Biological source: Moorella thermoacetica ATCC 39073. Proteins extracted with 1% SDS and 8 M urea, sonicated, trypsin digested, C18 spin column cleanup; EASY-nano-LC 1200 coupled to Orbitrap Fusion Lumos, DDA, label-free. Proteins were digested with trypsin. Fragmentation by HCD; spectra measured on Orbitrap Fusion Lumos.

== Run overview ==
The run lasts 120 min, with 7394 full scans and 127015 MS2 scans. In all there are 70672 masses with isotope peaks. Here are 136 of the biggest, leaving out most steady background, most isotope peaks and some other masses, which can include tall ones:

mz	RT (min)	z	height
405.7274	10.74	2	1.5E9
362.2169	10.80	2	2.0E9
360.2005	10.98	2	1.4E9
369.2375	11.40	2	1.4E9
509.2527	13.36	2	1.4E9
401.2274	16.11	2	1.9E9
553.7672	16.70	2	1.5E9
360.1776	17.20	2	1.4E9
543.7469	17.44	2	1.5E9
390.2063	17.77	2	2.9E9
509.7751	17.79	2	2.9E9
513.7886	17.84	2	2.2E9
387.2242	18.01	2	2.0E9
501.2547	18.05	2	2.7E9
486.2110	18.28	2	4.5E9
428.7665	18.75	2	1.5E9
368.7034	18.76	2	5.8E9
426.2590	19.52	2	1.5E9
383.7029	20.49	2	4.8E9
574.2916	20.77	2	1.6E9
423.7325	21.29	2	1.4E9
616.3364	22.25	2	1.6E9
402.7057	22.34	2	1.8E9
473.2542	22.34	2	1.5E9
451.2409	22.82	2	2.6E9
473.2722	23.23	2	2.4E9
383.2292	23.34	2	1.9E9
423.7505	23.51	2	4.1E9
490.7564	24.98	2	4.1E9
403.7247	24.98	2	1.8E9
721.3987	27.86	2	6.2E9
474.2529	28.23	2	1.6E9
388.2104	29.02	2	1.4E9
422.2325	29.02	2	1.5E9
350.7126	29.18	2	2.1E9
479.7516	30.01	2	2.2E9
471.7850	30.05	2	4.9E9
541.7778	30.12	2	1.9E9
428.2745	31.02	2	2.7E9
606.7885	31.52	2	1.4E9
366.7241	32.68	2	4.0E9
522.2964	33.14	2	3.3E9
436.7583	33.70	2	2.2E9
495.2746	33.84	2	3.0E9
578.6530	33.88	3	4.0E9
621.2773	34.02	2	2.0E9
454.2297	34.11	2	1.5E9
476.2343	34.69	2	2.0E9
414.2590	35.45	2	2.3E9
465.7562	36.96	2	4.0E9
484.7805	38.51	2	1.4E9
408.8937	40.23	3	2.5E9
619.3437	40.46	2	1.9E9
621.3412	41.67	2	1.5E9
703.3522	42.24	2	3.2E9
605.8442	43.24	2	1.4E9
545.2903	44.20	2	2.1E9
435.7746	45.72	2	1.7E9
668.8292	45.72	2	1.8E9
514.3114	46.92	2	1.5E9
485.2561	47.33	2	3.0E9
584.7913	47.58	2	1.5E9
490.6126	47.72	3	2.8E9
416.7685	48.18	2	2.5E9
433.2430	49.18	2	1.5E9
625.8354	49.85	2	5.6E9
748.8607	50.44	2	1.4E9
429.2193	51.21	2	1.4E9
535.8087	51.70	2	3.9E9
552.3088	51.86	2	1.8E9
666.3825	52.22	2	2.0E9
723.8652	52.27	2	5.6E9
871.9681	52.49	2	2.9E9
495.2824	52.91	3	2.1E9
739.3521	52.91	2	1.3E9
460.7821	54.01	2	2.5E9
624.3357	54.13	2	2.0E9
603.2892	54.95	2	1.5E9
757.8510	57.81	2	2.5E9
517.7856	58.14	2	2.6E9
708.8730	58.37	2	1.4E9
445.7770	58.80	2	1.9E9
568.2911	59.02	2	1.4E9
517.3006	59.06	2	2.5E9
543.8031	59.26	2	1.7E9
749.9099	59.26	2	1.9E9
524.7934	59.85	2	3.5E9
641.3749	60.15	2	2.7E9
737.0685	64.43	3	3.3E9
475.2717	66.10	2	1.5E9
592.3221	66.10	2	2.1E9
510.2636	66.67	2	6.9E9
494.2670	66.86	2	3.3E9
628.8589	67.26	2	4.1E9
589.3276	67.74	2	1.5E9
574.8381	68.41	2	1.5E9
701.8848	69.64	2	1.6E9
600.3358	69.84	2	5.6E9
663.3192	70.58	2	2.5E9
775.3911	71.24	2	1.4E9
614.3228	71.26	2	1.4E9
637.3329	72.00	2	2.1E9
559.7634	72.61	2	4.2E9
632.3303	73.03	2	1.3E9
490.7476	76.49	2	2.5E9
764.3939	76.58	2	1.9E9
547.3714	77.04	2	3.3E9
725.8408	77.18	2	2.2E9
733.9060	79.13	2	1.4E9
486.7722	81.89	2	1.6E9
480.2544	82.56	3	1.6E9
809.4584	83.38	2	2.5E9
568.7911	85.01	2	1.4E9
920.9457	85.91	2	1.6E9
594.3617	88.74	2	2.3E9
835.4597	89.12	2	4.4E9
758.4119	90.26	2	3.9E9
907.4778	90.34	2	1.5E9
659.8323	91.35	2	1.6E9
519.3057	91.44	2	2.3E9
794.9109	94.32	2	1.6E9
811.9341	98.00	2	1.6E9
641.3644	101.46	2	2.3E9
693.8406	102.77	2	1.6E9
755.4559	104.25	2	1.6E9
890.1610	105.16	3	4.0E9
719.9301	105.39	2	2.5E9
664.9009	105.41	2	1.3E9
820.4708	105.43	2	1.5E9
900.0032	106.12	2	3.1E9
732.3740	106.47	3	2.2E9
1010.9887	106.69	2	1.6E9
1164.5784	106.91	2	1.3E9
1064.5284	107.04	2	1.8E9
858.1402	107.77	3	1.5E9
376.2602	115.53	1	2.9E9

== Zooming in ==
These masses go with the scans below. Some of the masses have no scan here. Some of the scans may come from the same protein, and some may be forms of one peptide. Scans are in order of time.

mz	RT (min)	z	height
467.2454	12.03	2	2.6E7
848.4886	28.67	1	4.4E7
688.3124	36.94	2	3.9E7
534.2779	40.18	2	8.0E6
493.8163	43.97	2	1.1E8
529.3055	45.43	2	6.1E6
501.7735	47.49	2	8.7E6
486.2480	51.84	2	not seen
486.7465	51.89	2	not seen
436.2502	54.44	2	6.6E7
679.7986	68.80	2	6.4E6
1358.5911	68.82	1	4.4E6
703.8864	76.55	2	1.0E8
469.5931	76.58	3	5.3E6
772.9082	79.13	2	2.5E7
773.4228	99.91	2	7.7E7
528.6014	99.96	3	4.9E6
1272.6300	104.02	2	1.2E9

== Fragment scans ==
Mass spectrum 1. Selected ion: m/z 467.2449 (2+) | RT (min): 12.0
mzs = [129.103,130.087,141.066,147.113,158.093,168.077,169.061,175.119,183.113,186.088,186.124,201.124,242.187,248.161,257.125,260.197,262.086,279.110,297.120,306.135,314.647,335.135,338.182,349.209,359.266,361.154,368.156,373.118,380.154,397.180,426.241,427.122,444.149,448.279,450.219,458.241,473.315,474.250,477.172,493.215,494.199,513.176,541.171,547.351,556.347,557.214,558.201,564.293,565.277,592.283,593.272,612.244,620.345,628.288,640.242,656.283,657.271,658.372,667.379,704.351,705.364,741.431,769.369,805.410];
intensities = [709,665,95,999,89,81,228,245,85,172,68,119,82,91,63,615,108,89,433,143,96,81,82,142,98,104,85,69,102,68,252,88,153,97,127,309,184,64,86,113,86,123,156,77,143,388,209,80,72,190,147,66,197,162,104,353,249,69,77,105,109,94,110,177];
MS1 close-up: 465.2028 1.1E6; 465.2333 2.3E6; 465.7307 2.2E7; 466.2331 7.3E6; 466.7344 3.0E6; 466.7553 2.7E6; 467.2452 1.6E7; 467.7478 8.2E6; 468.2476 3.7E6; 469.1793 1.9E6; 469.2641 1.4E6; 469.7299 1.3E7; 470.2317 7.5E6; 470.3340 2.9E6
Fragment ions: y1 147.113, y2 260.197, y3 359.266, y5 620.345, b2 186.088, y1-H2O 129.103, y1-NH3 130.087, y2-H2O 242.187, y5-CH4SO 556.347, y7-CH4SO 741.431, b2-H2O 168.077, b2-NH3 169.061, b3-NH3 297.120, b5-H2O 557.214, b5-NH3 558.201, b6-H2O 656.283, b6-NH3 657.271, b7-H2O 769.369, a2 158.093, precursor-H2O++ 458.241, M(ox)N internal 262.086, M(ox)NV internal 361.154
Assignment: QGQM(ox)NVLK
Reliability: probable, 90%
Alternatives: -
Protein: D-xylose-binding periplasmic protein (Moth_2022, Q2RGX1)

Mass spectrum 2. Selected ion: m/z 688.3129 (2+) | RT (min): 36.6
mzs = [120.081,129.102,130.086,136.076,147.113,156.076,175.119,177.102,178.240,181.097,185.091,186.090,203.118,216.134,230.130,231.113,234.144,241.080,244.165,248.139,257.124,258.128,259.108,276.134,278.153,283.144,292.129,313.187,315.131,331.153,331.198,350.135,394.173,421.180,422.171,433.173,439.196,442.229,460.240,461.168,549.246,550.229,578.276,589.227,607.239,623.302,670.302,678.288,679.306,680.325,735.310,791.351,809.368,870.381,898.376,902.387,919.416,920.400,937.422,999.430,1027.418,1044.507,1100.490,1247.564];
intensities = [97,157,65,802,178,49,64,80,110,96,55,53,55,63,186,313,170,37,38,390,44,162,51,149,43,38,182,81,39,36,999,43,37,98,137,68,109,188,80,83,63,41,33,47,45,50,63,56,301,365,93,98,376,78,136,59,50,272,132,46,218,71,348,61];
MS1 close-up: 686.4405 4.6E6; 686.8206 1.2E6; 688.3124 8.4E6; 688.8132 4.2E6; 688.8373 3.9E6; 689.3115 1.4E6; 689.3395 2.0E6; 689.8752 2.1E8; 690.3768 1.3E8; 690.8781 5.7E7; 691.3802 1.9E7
Fragment ions: y1 147.113, y2 234.144, y3 331.198, y4 460.240, y5 623.302, y6 680.325, y7 809.368, y8 937.422, y9 1100.490, y10 1247.564, b2 276.134, b3 439.196, y1-H2O 129.102, y1-NH3 130.086, y2-H2O 216.134, y3-H2O 313.187, y4-H2O 442.229, y7-H2O 791.351, y8-H2O 919.416, y8-NH3 920.400, b2-NH3 259.108, b3-NH3 422.171, b4-H2O 549.246, b4-NH3 550.229, b5-H2O 678.288, b6-H2O 735.310, b7-H2O 898.376, b8-H2O 1027.418, a2 248.139, precursor-H2O++ 679.306, PS internal 185.091, YQ internal 292.129, QEG internal 315.131, EGY internal 350.135, F immonium 120.081, Y immonium 136.076
Assignment: QFYQEGYEPSK
Reliability: secure, 99%
Alternatives: -
Protein: DUF3368 domain-containing protein (Moth_0319, Q2RLN6)

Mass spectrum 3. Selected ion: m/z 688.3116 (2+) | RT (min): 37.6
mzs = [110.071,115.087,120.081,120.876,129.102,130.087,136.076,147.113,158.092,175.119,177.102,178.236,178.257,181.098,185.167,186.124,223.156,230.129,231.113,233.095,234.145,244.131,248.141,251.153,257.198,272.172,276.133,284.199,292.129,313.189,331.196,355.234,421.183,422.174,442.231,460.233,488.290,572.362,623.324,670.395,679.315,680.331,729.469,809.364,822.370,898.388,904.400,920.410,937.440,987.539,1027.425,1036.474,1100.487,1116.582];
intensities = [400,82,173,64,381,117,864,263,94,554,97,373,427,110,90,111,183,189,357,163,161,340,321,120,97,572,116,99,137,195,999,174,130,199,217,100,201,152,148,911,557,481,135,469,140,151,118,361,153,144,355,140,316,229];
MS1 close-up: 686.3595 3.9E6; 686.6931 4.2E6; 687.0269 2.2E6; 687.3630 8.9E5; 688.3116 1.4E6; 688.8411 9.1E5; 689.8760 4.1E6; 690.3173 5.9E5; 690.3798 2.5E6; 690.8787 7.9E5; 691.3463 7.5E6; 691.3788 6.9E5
Same precursor as scan 2. Shared peaks include scan 2's y1, y2, y3, y4, y6, y7, y8 and y9.
Fragment ions: y1 147.113, y2 234.145, y3 331.196, y4 460.233, y6 680.331, y7 809.364, y8 937.440, y9 1100.487, b2 276.133, y1-H2O 129.102, y1-NH3 130.087, y3-H2O 313.189, y4-H2O 442.231, y8-NH3 920.410, b3-H2O 421.183, b3-NH3 422.174, b8-H2O 1027.425, a2 248.141, precursor-H2O++ 679.315, YQ internal 292.129, F immonium 120.081, Y immonium 136.076
Assignment: QFYQEGYEPSK
Reliability: secure, 99%
Alternatives: -
Protein: DUF3368 domain-containing protein (Moth_0319, Q2RLN6)

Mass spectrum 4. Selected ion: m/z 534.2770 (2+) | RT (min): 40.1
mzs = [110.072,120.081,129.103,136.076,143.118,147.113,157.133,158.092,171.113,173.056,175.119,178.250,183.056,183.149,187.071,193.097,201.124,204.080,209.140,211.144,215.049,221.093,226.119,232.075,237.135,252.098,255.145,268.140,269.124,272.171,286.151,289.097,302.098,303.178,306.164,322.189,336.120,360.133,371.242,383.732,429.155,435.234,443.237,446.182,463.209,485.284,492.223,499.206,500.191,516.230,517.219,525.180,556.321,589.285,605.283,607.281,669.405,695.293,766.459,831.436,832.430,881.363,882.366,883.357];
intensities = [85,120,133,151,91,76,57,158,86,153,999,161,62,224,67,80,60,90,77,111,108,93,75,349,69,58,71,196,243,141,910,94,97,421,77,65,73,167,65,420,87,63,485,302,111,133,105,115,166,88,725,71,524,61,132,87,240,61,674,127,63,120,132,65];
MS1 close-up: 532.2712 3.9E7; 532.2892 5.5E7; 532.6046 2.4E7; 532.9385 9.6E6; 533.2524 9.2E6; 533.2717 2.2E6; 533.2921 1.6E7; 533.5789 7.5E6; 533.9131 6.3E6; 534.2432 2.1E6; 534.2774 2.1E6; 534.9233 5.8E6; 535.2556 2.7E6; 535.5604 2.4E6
Fragment ions: y1 175.119, y2 272.171, y3 371.242, y4 485.284, y5 556.321, y6 669.405, y7 766.459, y7++ 383.732, b2 173.056, b3 302.098, y1-NH3 158.092, y2-NH3 255.145
Assignment: DGEPLANVPR
Reliability: secure, 99%
Alternatives: -
Protein: SirA-like protein (Moth_1968, Q2RH23)

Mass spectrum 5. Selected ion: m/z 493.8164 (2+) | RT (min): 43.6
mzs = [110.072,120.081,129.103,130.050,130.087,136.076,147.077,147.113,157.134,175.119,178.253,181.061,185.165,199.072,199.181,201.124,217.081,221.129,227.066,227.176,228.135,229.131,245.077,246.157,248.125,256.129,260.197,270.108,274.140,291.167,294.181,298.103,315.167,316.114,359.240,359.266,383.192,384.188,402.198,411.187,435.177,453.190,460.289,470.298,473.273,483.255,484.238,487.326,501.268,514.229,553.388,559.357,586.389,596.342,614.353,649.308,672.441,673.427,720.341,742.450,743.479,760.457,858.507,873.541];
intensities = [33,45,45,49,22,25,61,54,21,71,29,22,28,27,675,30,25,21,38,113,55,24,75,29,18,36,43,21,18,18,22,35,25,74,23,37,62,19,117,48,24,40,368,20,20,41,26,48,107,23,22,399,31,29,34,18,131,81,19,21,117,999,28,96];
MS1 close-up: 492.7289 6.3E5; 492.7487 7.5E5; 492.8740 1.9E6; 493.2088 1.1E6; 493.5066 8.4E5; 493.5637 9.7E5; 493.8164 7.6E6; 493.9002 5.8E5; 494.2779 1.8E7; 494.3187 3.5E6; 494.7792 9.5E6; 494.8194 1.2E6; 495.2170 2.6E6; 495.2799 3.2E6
Fragment ions: y1 147.113, y2 260.197, y3 359.266, y4 487.326, y5 586.389, y6 673.427, y7 760.457, y8 873.541, b2 227.176, y1-H2O 129.103, y1-NH3 130.087, y4-NH3 470.298, y7-H2O 742.450, a2 199.181, IS internal 201.124, VQ internal 228.135, SSV-H2O internal 256.129, SSV internal 274.140, SVQ internal 315.167, SSVQ internal 402.198
Assignment: LISSVQVLK
Reliability: secure, 99%
Alternatives: -
Protein: DUF3368 domain-containing protein (Moth_0319, Q2RLN6)
Probably mixed in: EDALVTIAR/2 at m/z 494.28, with y1 175.119, b2 245.077, y2 246.157, b3 316.114, y3 359.240, y4 460.289, y5 559.357, y6 672.441, y7 743.479, y8 858.507

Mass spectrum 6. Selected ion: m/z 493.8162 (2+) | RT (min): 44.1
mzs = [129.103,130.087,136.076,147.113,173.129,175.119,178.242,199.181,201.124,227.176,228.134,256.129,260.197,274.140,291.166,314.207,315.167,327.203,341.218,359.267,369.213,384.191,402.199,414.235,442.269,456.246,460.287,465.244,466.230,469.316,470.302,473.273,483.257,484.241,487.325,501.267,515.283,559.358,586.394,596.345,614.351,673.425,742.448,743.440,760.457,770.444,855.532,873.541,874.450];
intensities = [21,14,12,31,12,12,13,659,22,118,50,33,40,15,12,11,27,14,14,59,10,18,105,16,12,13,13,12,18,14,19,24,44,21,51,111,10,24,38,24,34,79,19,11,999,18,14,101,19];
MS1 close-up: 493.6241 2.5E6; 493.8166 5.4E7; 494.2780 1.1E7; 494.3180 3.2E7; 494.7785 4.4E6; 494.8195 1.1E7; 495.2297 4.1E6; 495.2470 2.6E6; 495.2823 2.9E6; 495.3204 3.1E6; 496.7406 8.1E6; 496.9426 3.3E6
The same precursor as scan 5 and at about the same time. The peaks in common include that scan's y1, y2, y3, y4, y5, y6, y7 and y8.
Fragment ions: y1 147.113, y2 260.197, y3 359.267, y4 487.325, y5 586.394, y6 673.425, y7 760.457, y8 873.541, b2 227.176, b3 314.207, y1-H2O 129.103, y1-NH3 130.087, y4-H2O 469.316, y4-NH3 470.302, y7-H2O 742.448, y8-H2O 855.532, a2 199.181, IS-CO internal 173.129, IS internal 201.124, VQ internal 228.134, SSV-H2O internal 256.129, SSV internal 274.140, SVQ internal 315.167, VQV internal 327.203, QVL internal 341.218, SSVQ internal 402.199, SVQV internal 414.235
Assignment: LISSVQVLK
Reliability: secure, 99%
Alternatives: -
Protein: DUF3368 domain-containing protein (Moth_0319, Q2RLN6)

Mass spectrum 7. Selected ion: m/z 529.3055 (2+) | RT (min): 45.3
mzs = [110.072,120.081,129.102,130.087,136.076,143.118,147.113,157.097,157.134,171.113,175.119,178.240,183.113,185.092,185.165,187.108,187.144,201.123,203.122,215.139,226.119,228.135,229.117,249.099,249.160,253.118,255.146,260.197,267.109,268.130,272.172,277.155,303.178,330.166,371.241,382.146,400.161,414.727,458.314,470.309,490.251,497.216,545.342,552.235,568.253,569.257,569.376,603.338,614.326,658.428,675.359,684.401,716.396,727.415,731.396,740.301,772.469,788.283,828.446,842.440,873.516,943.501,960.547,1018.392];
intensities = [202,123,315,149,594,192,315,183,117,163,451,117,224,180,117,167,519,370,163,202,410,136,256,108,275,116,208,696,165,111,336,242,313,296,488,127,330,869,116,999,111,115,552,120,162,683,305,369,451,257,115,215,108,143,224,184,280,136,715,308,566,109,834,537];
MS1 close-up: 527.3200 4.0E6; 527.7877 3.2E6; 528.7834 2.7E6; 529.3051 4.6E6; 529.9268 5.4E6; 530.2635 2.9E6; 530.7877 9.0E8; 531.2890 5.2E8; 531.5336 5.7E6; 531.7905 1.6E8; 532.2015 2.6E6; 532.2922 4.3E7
Fragment ions: y1 175.119, y4 458.314, y5 545.342, y6 658.428, y7 772.469, y8 873.516, y9 960.547, b2 185.092, b3-H2O 268.130, a2 157.097
Assignment: PSTNLSGIIR
Reliability: secure, 99%
Alternatives: -
Protein: Cytochrome c biogenesis protein CcsB (ccsB, A0ABY3N931, Neomoorella thermoacetica)
Probably mixed in: TLDLPVDQR/2 at m/z 528.79, with b2 215.139, y2 303.178, b3 330.166, y5 614.326, y6 727.415, y7 842.440

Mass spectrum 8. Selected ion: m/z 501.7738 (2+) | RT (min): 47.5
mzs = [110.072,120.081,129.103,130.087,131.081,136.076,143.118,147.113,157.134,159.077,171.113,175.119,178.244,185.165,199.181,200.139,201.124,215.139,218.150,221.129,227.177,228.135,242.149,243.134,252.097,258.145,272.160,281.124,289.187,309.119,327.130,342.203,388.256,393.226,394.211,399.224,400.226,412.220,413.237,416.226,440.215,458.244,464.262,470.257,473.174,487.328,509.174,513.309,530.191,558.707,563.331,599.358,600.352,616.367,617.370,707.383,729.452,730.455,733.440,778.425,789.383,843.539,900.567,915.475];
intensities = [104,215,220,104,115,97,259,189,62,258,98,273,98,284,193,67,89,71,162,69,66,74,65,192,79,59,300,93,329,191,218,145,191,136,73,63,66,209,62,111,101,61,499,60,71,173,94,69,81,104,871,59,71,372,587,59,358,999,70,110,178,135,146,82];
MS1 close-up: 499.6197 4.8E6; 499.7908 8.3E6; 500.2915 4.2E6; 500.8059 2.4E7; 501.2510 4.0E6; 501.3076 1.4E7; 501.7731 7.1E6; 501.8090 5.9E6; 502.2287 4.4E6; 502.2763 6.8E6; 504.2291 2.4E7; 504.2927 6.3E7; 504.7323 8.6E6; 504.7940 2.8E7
Fragment ions: -
Assignment: no peptide assigned

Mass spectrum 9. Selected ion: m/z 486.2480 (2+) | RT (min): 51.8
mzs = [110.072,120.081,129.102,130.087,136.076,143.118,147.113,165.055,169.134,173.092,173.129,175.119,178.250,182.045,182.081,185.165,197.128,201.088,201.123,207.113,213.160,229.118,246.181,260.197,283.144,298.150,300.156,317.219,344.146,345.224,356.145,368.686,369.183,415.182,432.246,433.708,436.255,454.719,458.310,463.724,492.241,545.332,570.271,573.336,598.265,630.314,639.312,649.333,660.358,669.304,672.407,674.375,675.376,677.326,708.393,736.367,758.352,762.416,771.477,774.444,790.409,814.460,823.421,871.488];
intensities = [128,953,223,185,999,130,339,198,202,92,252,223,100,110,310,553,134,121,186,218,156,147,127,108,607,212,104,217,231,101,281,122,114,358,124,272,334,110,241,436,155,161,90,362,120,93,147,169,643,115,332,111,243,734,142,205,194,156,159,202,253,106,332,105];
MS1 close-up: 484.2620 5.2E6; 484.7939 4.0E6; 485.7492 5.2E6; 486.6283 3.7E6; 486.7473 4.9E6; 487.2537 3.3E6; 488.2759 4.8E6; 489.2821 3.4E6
Fragment ions: y1 182.081, b2 229.118, b5 677.326, b6 790.409, a2 201.123, a5 649.333, a6 762.416, Y immonium 136.076
Assignment: LDRYELY
Reliability: probable, 90%
Alternatives: -
Protein: DUF3368 domain-containing protein (Moth_0319, Q2RLN6)
Probably mixed in: EAVVDIGIR/2 at m/z 486.28, with y1 175.119, b2 201.088, b3 300.156, y3 345.224, y4 458.310, y5 573.336, y6 672.407, y7 771.477

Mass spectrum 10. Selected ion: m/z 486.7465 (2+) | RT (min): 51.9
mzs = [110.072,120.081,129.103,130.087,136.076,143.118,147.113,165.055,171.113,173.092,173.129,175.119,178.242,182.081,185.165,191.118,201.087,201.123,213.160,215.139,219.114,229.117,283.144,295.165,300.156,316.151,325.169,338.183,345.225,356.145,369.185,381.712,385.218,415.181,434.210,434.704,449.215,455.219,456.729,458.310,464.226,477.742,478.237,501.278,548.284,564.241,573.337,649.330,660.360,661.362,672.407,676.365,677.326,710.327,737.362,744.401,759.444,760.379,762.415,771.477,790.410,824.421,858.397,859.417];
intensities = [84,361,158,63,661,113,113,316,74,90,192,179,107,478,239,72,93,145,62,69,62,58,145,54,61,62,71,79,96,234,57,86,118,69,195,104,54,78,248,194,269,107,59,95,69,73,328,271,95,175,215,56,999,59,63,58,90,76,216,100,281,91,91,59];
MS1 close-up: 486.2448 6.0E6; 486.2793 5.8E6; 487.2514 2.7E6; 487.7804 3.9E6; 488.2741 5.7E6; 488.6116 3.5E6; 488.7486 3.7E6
Fragment ions: y1 182.081, y2 295.165, y6 858.397, b2 229.117, b3 385.218, b4 548.284, b5 677.326, b6 790.410, a2 201.123, a5 649.330, a6 762.415, RYE internal 449.215, DRYE internal 564.241, Y immonium 136.076
Assignment: LDRYELY isolated at M+1
Reliability: secure, 99%
Alternatives: -
Protein: DUF3368 domain-containing protein (Moth_0319, Q2RLN6)

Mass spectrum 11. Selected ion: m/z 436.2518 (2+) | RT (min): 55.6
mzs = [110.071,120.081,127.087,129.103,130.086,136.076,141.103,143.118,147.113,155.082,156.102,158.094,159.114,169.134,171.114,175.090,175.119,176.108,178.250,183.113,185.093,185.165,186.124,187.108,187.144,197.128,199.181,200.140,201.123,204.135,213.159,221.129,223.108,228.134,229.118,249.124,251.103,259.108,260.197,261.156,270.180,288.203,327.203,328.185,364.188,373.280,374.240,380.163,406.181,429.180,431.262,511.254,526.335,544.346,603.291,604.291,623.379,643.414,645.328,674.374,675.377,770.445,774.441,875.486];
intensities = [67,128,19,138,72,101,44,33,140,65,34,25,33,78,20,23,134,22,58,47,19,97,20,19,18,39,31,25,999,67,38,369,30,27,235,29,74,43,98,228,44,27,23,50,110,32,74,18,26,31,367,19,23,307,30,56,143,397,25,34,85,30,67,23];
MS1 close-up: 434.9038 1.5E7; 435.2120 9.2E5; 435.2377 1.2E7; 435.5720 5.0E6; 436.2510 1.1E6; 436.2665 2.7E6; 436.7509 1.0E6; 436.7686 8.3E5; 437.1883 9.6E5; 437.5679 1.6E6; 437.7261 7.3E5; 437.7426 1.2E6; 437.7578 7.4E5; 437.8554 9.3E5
Fragment ions: y1 147.113, y2 260.197, y3 373.280, y5 623.379, y6 770.445, b2 249.124, y1-H2O 129.103, y1-NH3 130.086, a2 221.129, F immonium 120.081, Y immonium 136.076
Assignment: TFSYLIK
Reliability: secure, 99%
Alternatives: -
Protein: DUF3368 domain-containing protein (Moth_0319, Q2RLN6)

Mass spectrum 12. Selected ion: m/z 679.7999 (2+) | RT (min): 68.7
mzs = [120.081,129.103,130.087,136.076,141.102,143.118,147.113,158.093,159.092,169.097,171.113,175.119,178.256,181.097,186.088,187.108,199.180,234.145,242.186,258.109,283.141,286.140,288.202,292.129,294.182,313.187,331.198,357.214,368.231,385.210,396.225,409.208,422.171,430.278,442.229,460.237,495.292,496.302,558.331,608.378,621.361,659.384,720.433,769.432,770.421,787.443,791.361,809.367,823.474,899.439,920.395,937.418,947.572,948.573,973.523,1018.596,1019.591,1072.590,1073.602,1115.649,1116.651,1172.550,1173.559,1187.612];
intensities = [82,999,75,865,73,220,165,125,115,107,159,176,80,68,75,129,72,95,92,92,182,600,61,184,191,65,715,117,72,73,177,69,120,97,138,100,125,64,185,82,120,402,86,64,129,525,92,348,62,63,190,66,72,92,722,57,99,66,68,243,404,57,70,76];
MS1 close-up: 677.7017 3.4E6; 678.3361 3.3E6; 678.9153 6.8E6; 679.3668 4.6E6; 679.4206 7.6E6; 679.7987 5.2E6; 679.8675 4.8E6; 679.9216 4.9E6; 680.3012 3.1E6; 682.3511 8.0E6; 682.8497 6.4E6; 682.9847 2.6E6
Compared with scan 3, this peptide measures about 17.02 Da lighter. Shared peaks include scan 3's y1, y2, y3, y4 and y7.
Fragment ions: y1 147.113, y2 234.145, y3 331.198, y4 460.237, y7 809.367, y8 937.418, b3 422.171, y1-H2O 129.103, y1-NH3 130.087, y3-H2O 313.187, y4-H2O 442.229, y7-H2O 791.361, y8-NH3 920.395, F immonium 120.081, Y immonium 136.076
Assignment: (pyro)-QFYQEGYEPSK
Reliability: secure, 99%
Alternatives: -
Protein: DUF3368 domain-containing protein (Moth_0319, Q2RLN6)
Probably mixed in: GLDVWQTQAAIR/2 at m/z 679.37, with b2 171.113, y1 175.119, b3 286.140, y2 288.202, b4 385.210, y4 430.278, y5 558.331, y6 659.384, y7 787.443, y8 973.523, y9 1072.590, y10 1187.612

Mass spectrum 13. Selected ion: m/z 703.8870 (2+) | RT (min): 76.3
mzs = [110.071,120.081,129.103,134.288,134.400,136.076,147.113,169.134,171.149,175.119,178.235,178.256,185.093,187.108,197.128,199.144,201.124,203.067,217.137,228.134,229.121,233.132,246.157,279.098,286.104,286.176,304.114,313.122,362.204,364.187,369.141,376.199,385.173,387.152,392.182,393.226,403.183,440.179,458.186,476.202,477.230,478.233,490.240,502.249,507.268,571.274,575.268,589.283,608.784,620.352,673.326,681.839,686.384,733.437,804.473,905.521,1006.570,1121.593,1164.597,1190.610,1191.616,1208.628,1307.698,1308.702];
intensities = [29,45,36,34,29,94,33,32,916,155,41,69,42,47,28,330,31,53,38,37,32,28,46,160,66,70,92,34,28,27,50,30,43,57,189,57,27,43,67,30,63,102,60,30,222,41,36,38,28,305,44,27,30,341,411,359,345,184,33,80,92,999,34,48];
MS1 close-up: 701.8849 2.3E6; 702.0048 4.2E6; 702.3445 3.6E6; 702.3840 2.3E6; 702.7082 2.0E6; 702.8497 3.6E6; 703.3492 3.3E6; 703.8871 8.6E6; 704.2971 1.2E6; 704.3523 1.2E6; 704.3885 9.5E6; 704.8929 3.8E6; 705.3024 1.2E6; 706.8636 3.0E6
Fragment ions: y1 175.119, y2 246.157, y3 393.226, y4 507.268, y5 620.352, y6 733.437, y7 804.473, y8 905.521, y9 1006.570, y10 1121.593, y11 1208.628, y12 1307.698, b2 199.144, b3 286.176, b5 502.249, y3-NH3 376.199, y4-NH3 490.240, y11-H2O 1190.610, a2 171.149, VS internal 187.108, SN(deam) internal 203.067, IN internal 228.134, SN(deam)T-H2O internal 286.104, SN(deam)T internal 304.114, VSN(deam)T internal 403.183, F immonium 120.081, y11-H2O iso1 1191.616, y12 iso1 1308.702
Assignment: VVSN(deam)TTALINFAR
Reliability: secure, 99%
Alternatives: -
Protein: DUF3368 domain-containing protein (Moth_0319, Q2RLN6)

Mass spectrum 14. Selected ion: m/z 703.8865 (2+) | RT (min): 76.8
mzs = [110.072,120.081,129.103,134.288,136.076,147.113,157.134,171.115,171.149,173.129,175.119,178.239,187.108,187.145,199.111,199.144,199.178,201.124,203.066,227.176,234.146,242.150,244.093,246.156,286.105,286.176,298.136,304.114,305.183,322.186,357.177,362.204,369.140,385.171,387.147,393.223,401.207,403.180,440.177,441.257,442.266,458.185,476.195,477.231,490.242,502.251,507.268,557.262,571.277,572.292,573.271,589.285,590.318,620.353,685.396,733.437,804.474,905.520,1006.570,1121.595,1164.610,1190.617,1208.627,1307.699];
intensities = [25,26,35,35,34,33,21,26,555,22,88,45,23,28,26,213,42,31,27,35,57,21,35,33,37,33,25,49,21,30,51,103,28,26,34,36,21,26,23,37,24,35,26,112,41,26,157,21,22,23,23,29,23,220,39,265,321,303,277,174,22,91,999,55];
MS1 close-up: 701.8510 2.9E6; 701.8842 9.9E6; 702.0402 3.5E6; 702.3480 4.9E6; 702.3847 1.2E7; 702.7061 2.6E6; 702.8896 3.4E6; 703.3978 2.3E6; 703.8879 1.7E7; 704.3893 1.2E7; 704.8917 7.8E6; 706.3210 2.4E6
The same precursor as scan 13. Recurring here: that scan's y5, y6, y7, y8, y9, y10, y11 and y12.
Fragment ions: y1 175.119, y2 246.156, y3 393.223, y4 507.268, y5 620.353, y6 733.437, y7 804.474, y8 905.520, y9 1006.570, y10 1121.595, y11 1208.627, y12 1307.699, b2 199.144, b3 286.176, b4 401.207, b5 502.251, y4-NH3 490.242, y11-H2O 1190.617, a2 171.149, VS internal 187.108, SN(deam) internal 203.066, LI internal 227.176, SN(deam)T-H2O internal 286.105, SN(deam)T internal 304.114, VSN(deam)T internal 403.180, F immonium 120.081
Assignment: VVSN(deam)TTALINFAR
Reliability: secure, 99%
Alternatives: -
Protein: DUF3368 domain-containing protein (Moth_0319, Q2RLN6)

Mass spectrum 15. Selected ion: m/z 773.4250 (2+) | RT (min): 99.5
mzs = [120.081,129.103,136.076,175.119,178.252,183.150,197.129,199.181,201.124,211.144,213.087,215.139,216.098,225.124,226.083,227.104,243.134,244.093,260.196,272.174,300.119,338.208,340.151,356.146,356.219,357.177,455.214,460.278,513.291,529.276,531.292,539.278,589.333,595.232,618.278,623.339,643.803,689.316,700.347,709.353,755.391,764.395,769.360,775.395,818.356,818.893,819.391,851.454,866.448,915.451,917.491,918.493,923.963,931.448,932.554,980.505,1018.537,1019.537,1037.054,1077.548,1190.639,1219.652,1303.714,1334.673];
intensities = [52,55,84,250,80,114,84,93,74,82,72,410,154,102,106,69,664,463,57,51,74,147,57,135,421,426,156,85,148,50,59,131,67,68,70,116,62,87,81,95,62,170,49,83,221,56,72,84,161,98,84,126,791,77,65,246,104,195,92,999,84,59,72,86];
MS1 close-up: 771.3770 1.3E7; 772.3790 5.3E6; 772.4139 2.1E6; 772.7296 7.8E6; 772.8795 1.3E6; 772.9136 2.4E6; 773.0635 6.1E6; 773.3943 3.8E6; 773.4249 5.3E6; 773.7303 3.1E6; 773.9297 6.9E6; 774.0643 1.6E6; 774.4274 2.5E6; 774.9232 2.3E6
Fragment ions: y2 260.196, y4 460.278, y5 623.339, y7 851.454, y8 980.505, y9 1077.548, y9++ 539.278, y10 1190.639, y11 1303.714, b2 243.134, b3 356.219, y1-H2O 129.103, b2-H2O 225.124, b3-H2O 338.208, a2 215.139, PEE internal 356.146, PEEV internal 455.214, PEEVY internal 618.278, PEEVYA internal 689.316, Y immonium 136.076
Assignment: EILIPEEVYAEIK
Reliability: secure, 99%
Alternatives: -
Protein: DUF3368 domain-containing protein (Moth_0319, Q2RLN6)

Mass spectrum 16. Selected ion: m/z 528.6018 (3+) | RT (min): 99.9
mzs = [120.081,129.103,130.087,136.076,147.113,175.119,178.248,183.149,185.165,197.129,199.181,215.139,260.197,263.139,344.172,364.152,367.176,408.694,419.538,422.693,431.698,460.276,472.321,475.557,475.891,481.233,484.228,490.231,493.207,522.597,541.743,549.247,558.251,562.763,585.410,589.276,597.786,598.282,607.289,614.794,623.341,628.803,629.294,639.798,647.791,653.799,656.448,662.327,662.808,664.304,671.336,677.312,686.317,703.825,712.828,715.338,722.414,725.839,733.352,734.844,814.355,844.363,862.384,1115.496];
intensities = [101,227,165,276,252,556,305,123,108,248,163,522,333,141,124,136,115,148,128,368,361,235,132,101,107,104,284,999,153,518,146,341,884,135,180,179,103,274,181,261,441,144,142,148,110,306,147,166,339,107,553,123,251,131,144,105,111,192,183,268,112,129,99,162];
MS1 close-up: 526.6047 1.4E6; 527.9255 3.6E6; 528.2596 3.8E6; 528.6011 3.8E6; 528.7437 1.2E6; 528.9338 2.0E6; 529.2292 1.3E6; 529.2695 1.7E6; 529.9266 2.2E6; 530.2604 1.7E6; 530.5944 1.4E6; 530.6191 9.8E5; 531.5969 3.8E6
Against scan 15, this peptide measures about 37.95 Da heavier. Recurring here: that scan's y2, y4 and y5. Moved by the same mass, divided by the ion's charge: scan 15's y9 to 1115.496, y9++ to 558.251.
Fragment ions: y1 147.113, y2 260.197, y4 460.276, y5 623.341, y6 722.414, y9 1115.496, y9++ 558.251, y10++ 614.794, y11++ 671.336, b6 733.352, b7 862.384, y1-H2O 129.103, y1-NH3 130.087, y9-H2O++ 549.247, y11-H2O++ 662.327, b6-H2O 715.338, a2 215.139, precursor-H2O+++ 522.597, YAE internal 364.152, Y immonium 136.076
Assignment: EILIPEEVYAEIK with a calcium ion in place of two protons (+37.947 Da) (unlocalised)
Reliability: probable, 90%
Alternatives: -
Protein: DUF3368 domain-containing protein (Moth_0319, Q2RLN6)

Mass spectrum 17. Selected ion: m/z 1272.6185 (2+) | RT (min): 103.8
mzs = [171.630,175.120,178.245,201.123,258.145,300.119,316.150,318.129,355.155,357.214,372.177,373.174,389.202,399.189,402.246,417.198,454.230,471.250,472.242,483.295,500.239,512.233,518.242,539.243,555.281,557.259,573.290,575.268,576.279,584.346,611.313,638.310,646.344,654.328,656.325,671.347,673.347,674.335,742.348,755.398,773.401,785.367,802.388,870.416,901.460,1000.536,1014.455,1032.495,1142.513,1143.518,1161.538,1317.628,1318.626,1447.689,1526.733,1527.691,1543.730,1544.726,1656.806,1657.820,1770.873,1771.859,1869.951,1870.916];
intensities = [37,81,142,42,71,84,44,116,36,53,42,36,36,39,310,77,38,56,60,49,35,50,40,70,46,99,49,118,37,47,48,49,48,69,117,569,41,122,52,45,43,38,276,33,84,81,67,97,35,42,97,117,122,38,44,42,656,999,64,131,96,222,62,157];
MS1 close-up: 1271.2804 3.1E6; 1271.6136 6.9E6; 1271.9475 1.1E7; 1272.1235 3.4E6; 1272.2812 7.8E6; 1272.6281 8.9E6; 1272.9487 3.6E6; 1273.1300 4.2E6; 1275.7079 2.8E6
Fragment ions: -
Assignment: no peptide assigned
Some peaks fit a peptide that may have been co-isolated: TTDVTGVVNLPEGVEMVMPGDNIR/2 at m/z 1272.13, with y1 175.120, b3 318.129, y3 402.246, b4 417.198, b5 518.242, b6 575.268, y6 671.347, b7 674.335, b8 773.401, y7 802.388, y8 901.460, b10 1000.536, y9 1032.495, y10 1161.538, y12 1317.628, y14 1543.730, y15 1656.806

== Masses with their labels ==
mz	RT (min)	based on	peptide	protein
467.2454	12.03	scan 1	QGQM(ox)NVLK	D-xylose-binding periplasmic protein (Q2RGX1)
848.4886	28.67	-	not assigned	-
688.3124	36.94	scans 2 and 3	QFYQEGYEPSK	DUF3368 domain-containing protein (Q2RLN6)
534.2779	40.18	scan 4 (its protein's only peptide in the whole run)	DGEPLANVPR	SirA-like protein (Q2RH23) (rests on one peptide)
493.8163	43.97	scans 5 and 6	LISSVQVLK	DUF3368 domain-containing protein (Q2RLN6)
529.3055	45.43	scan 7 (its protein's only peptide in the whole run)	PSTNLSGIIR	ccsB (rests on one peptide)
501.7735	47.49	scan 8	not assigned	-
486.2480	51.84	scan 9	LDRYELY	DUF3368 domain-containing protein (Q2RLN6)
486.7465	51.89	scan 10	LDRYELY isolated at M+1	DUF3368 domain-containing protein (Q2RLN6)
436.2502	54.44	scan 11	TFSYLIK	DUF3368 domain-containing protein (Q2RLN6)
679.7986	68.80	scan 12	(pyro)-QFYQEGYEPSK	DUF3368 domain-containing protein (Q2RLN6)
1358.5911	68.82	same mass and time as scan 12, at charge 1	(pyro)-QFYQEGYEPSK	DUF3368 domain-containing protein (Q2RLN6)
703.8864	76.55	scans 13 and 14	VVSN(deam)TTALINFAR	DUF3368 domain-containing protein (Q2RLN6)
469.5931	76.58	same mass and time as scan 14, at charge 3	VVSN(deam)TTALINFAR	DUF3368 domain-containing protein (Q2RLN6)
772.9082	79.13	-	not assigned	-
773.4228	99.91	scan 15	EILIPEEVYAEIK	DUF3368 domain-containing protein (Q2RLN6)
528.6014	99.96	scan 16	EILIPEEVYAEIK, carrying a calcium ion in place of two protons (+37.947 Da) at an undetermined site	DUF3368 domain-containing protein (Q2RLN6)
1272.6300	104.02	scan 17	not assigned	-

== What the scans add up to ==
- Scans 2, 3, 5, 6, 9, 10, 11, 12, 13, 14, 15 and 16: 6 peptides of DUF3368 domain-containing protein (Moth_0319, Q2RLN6). These scans cover residues 3-15, 28-40, 64-70, 118-126 and 143-160 of its 160 residues.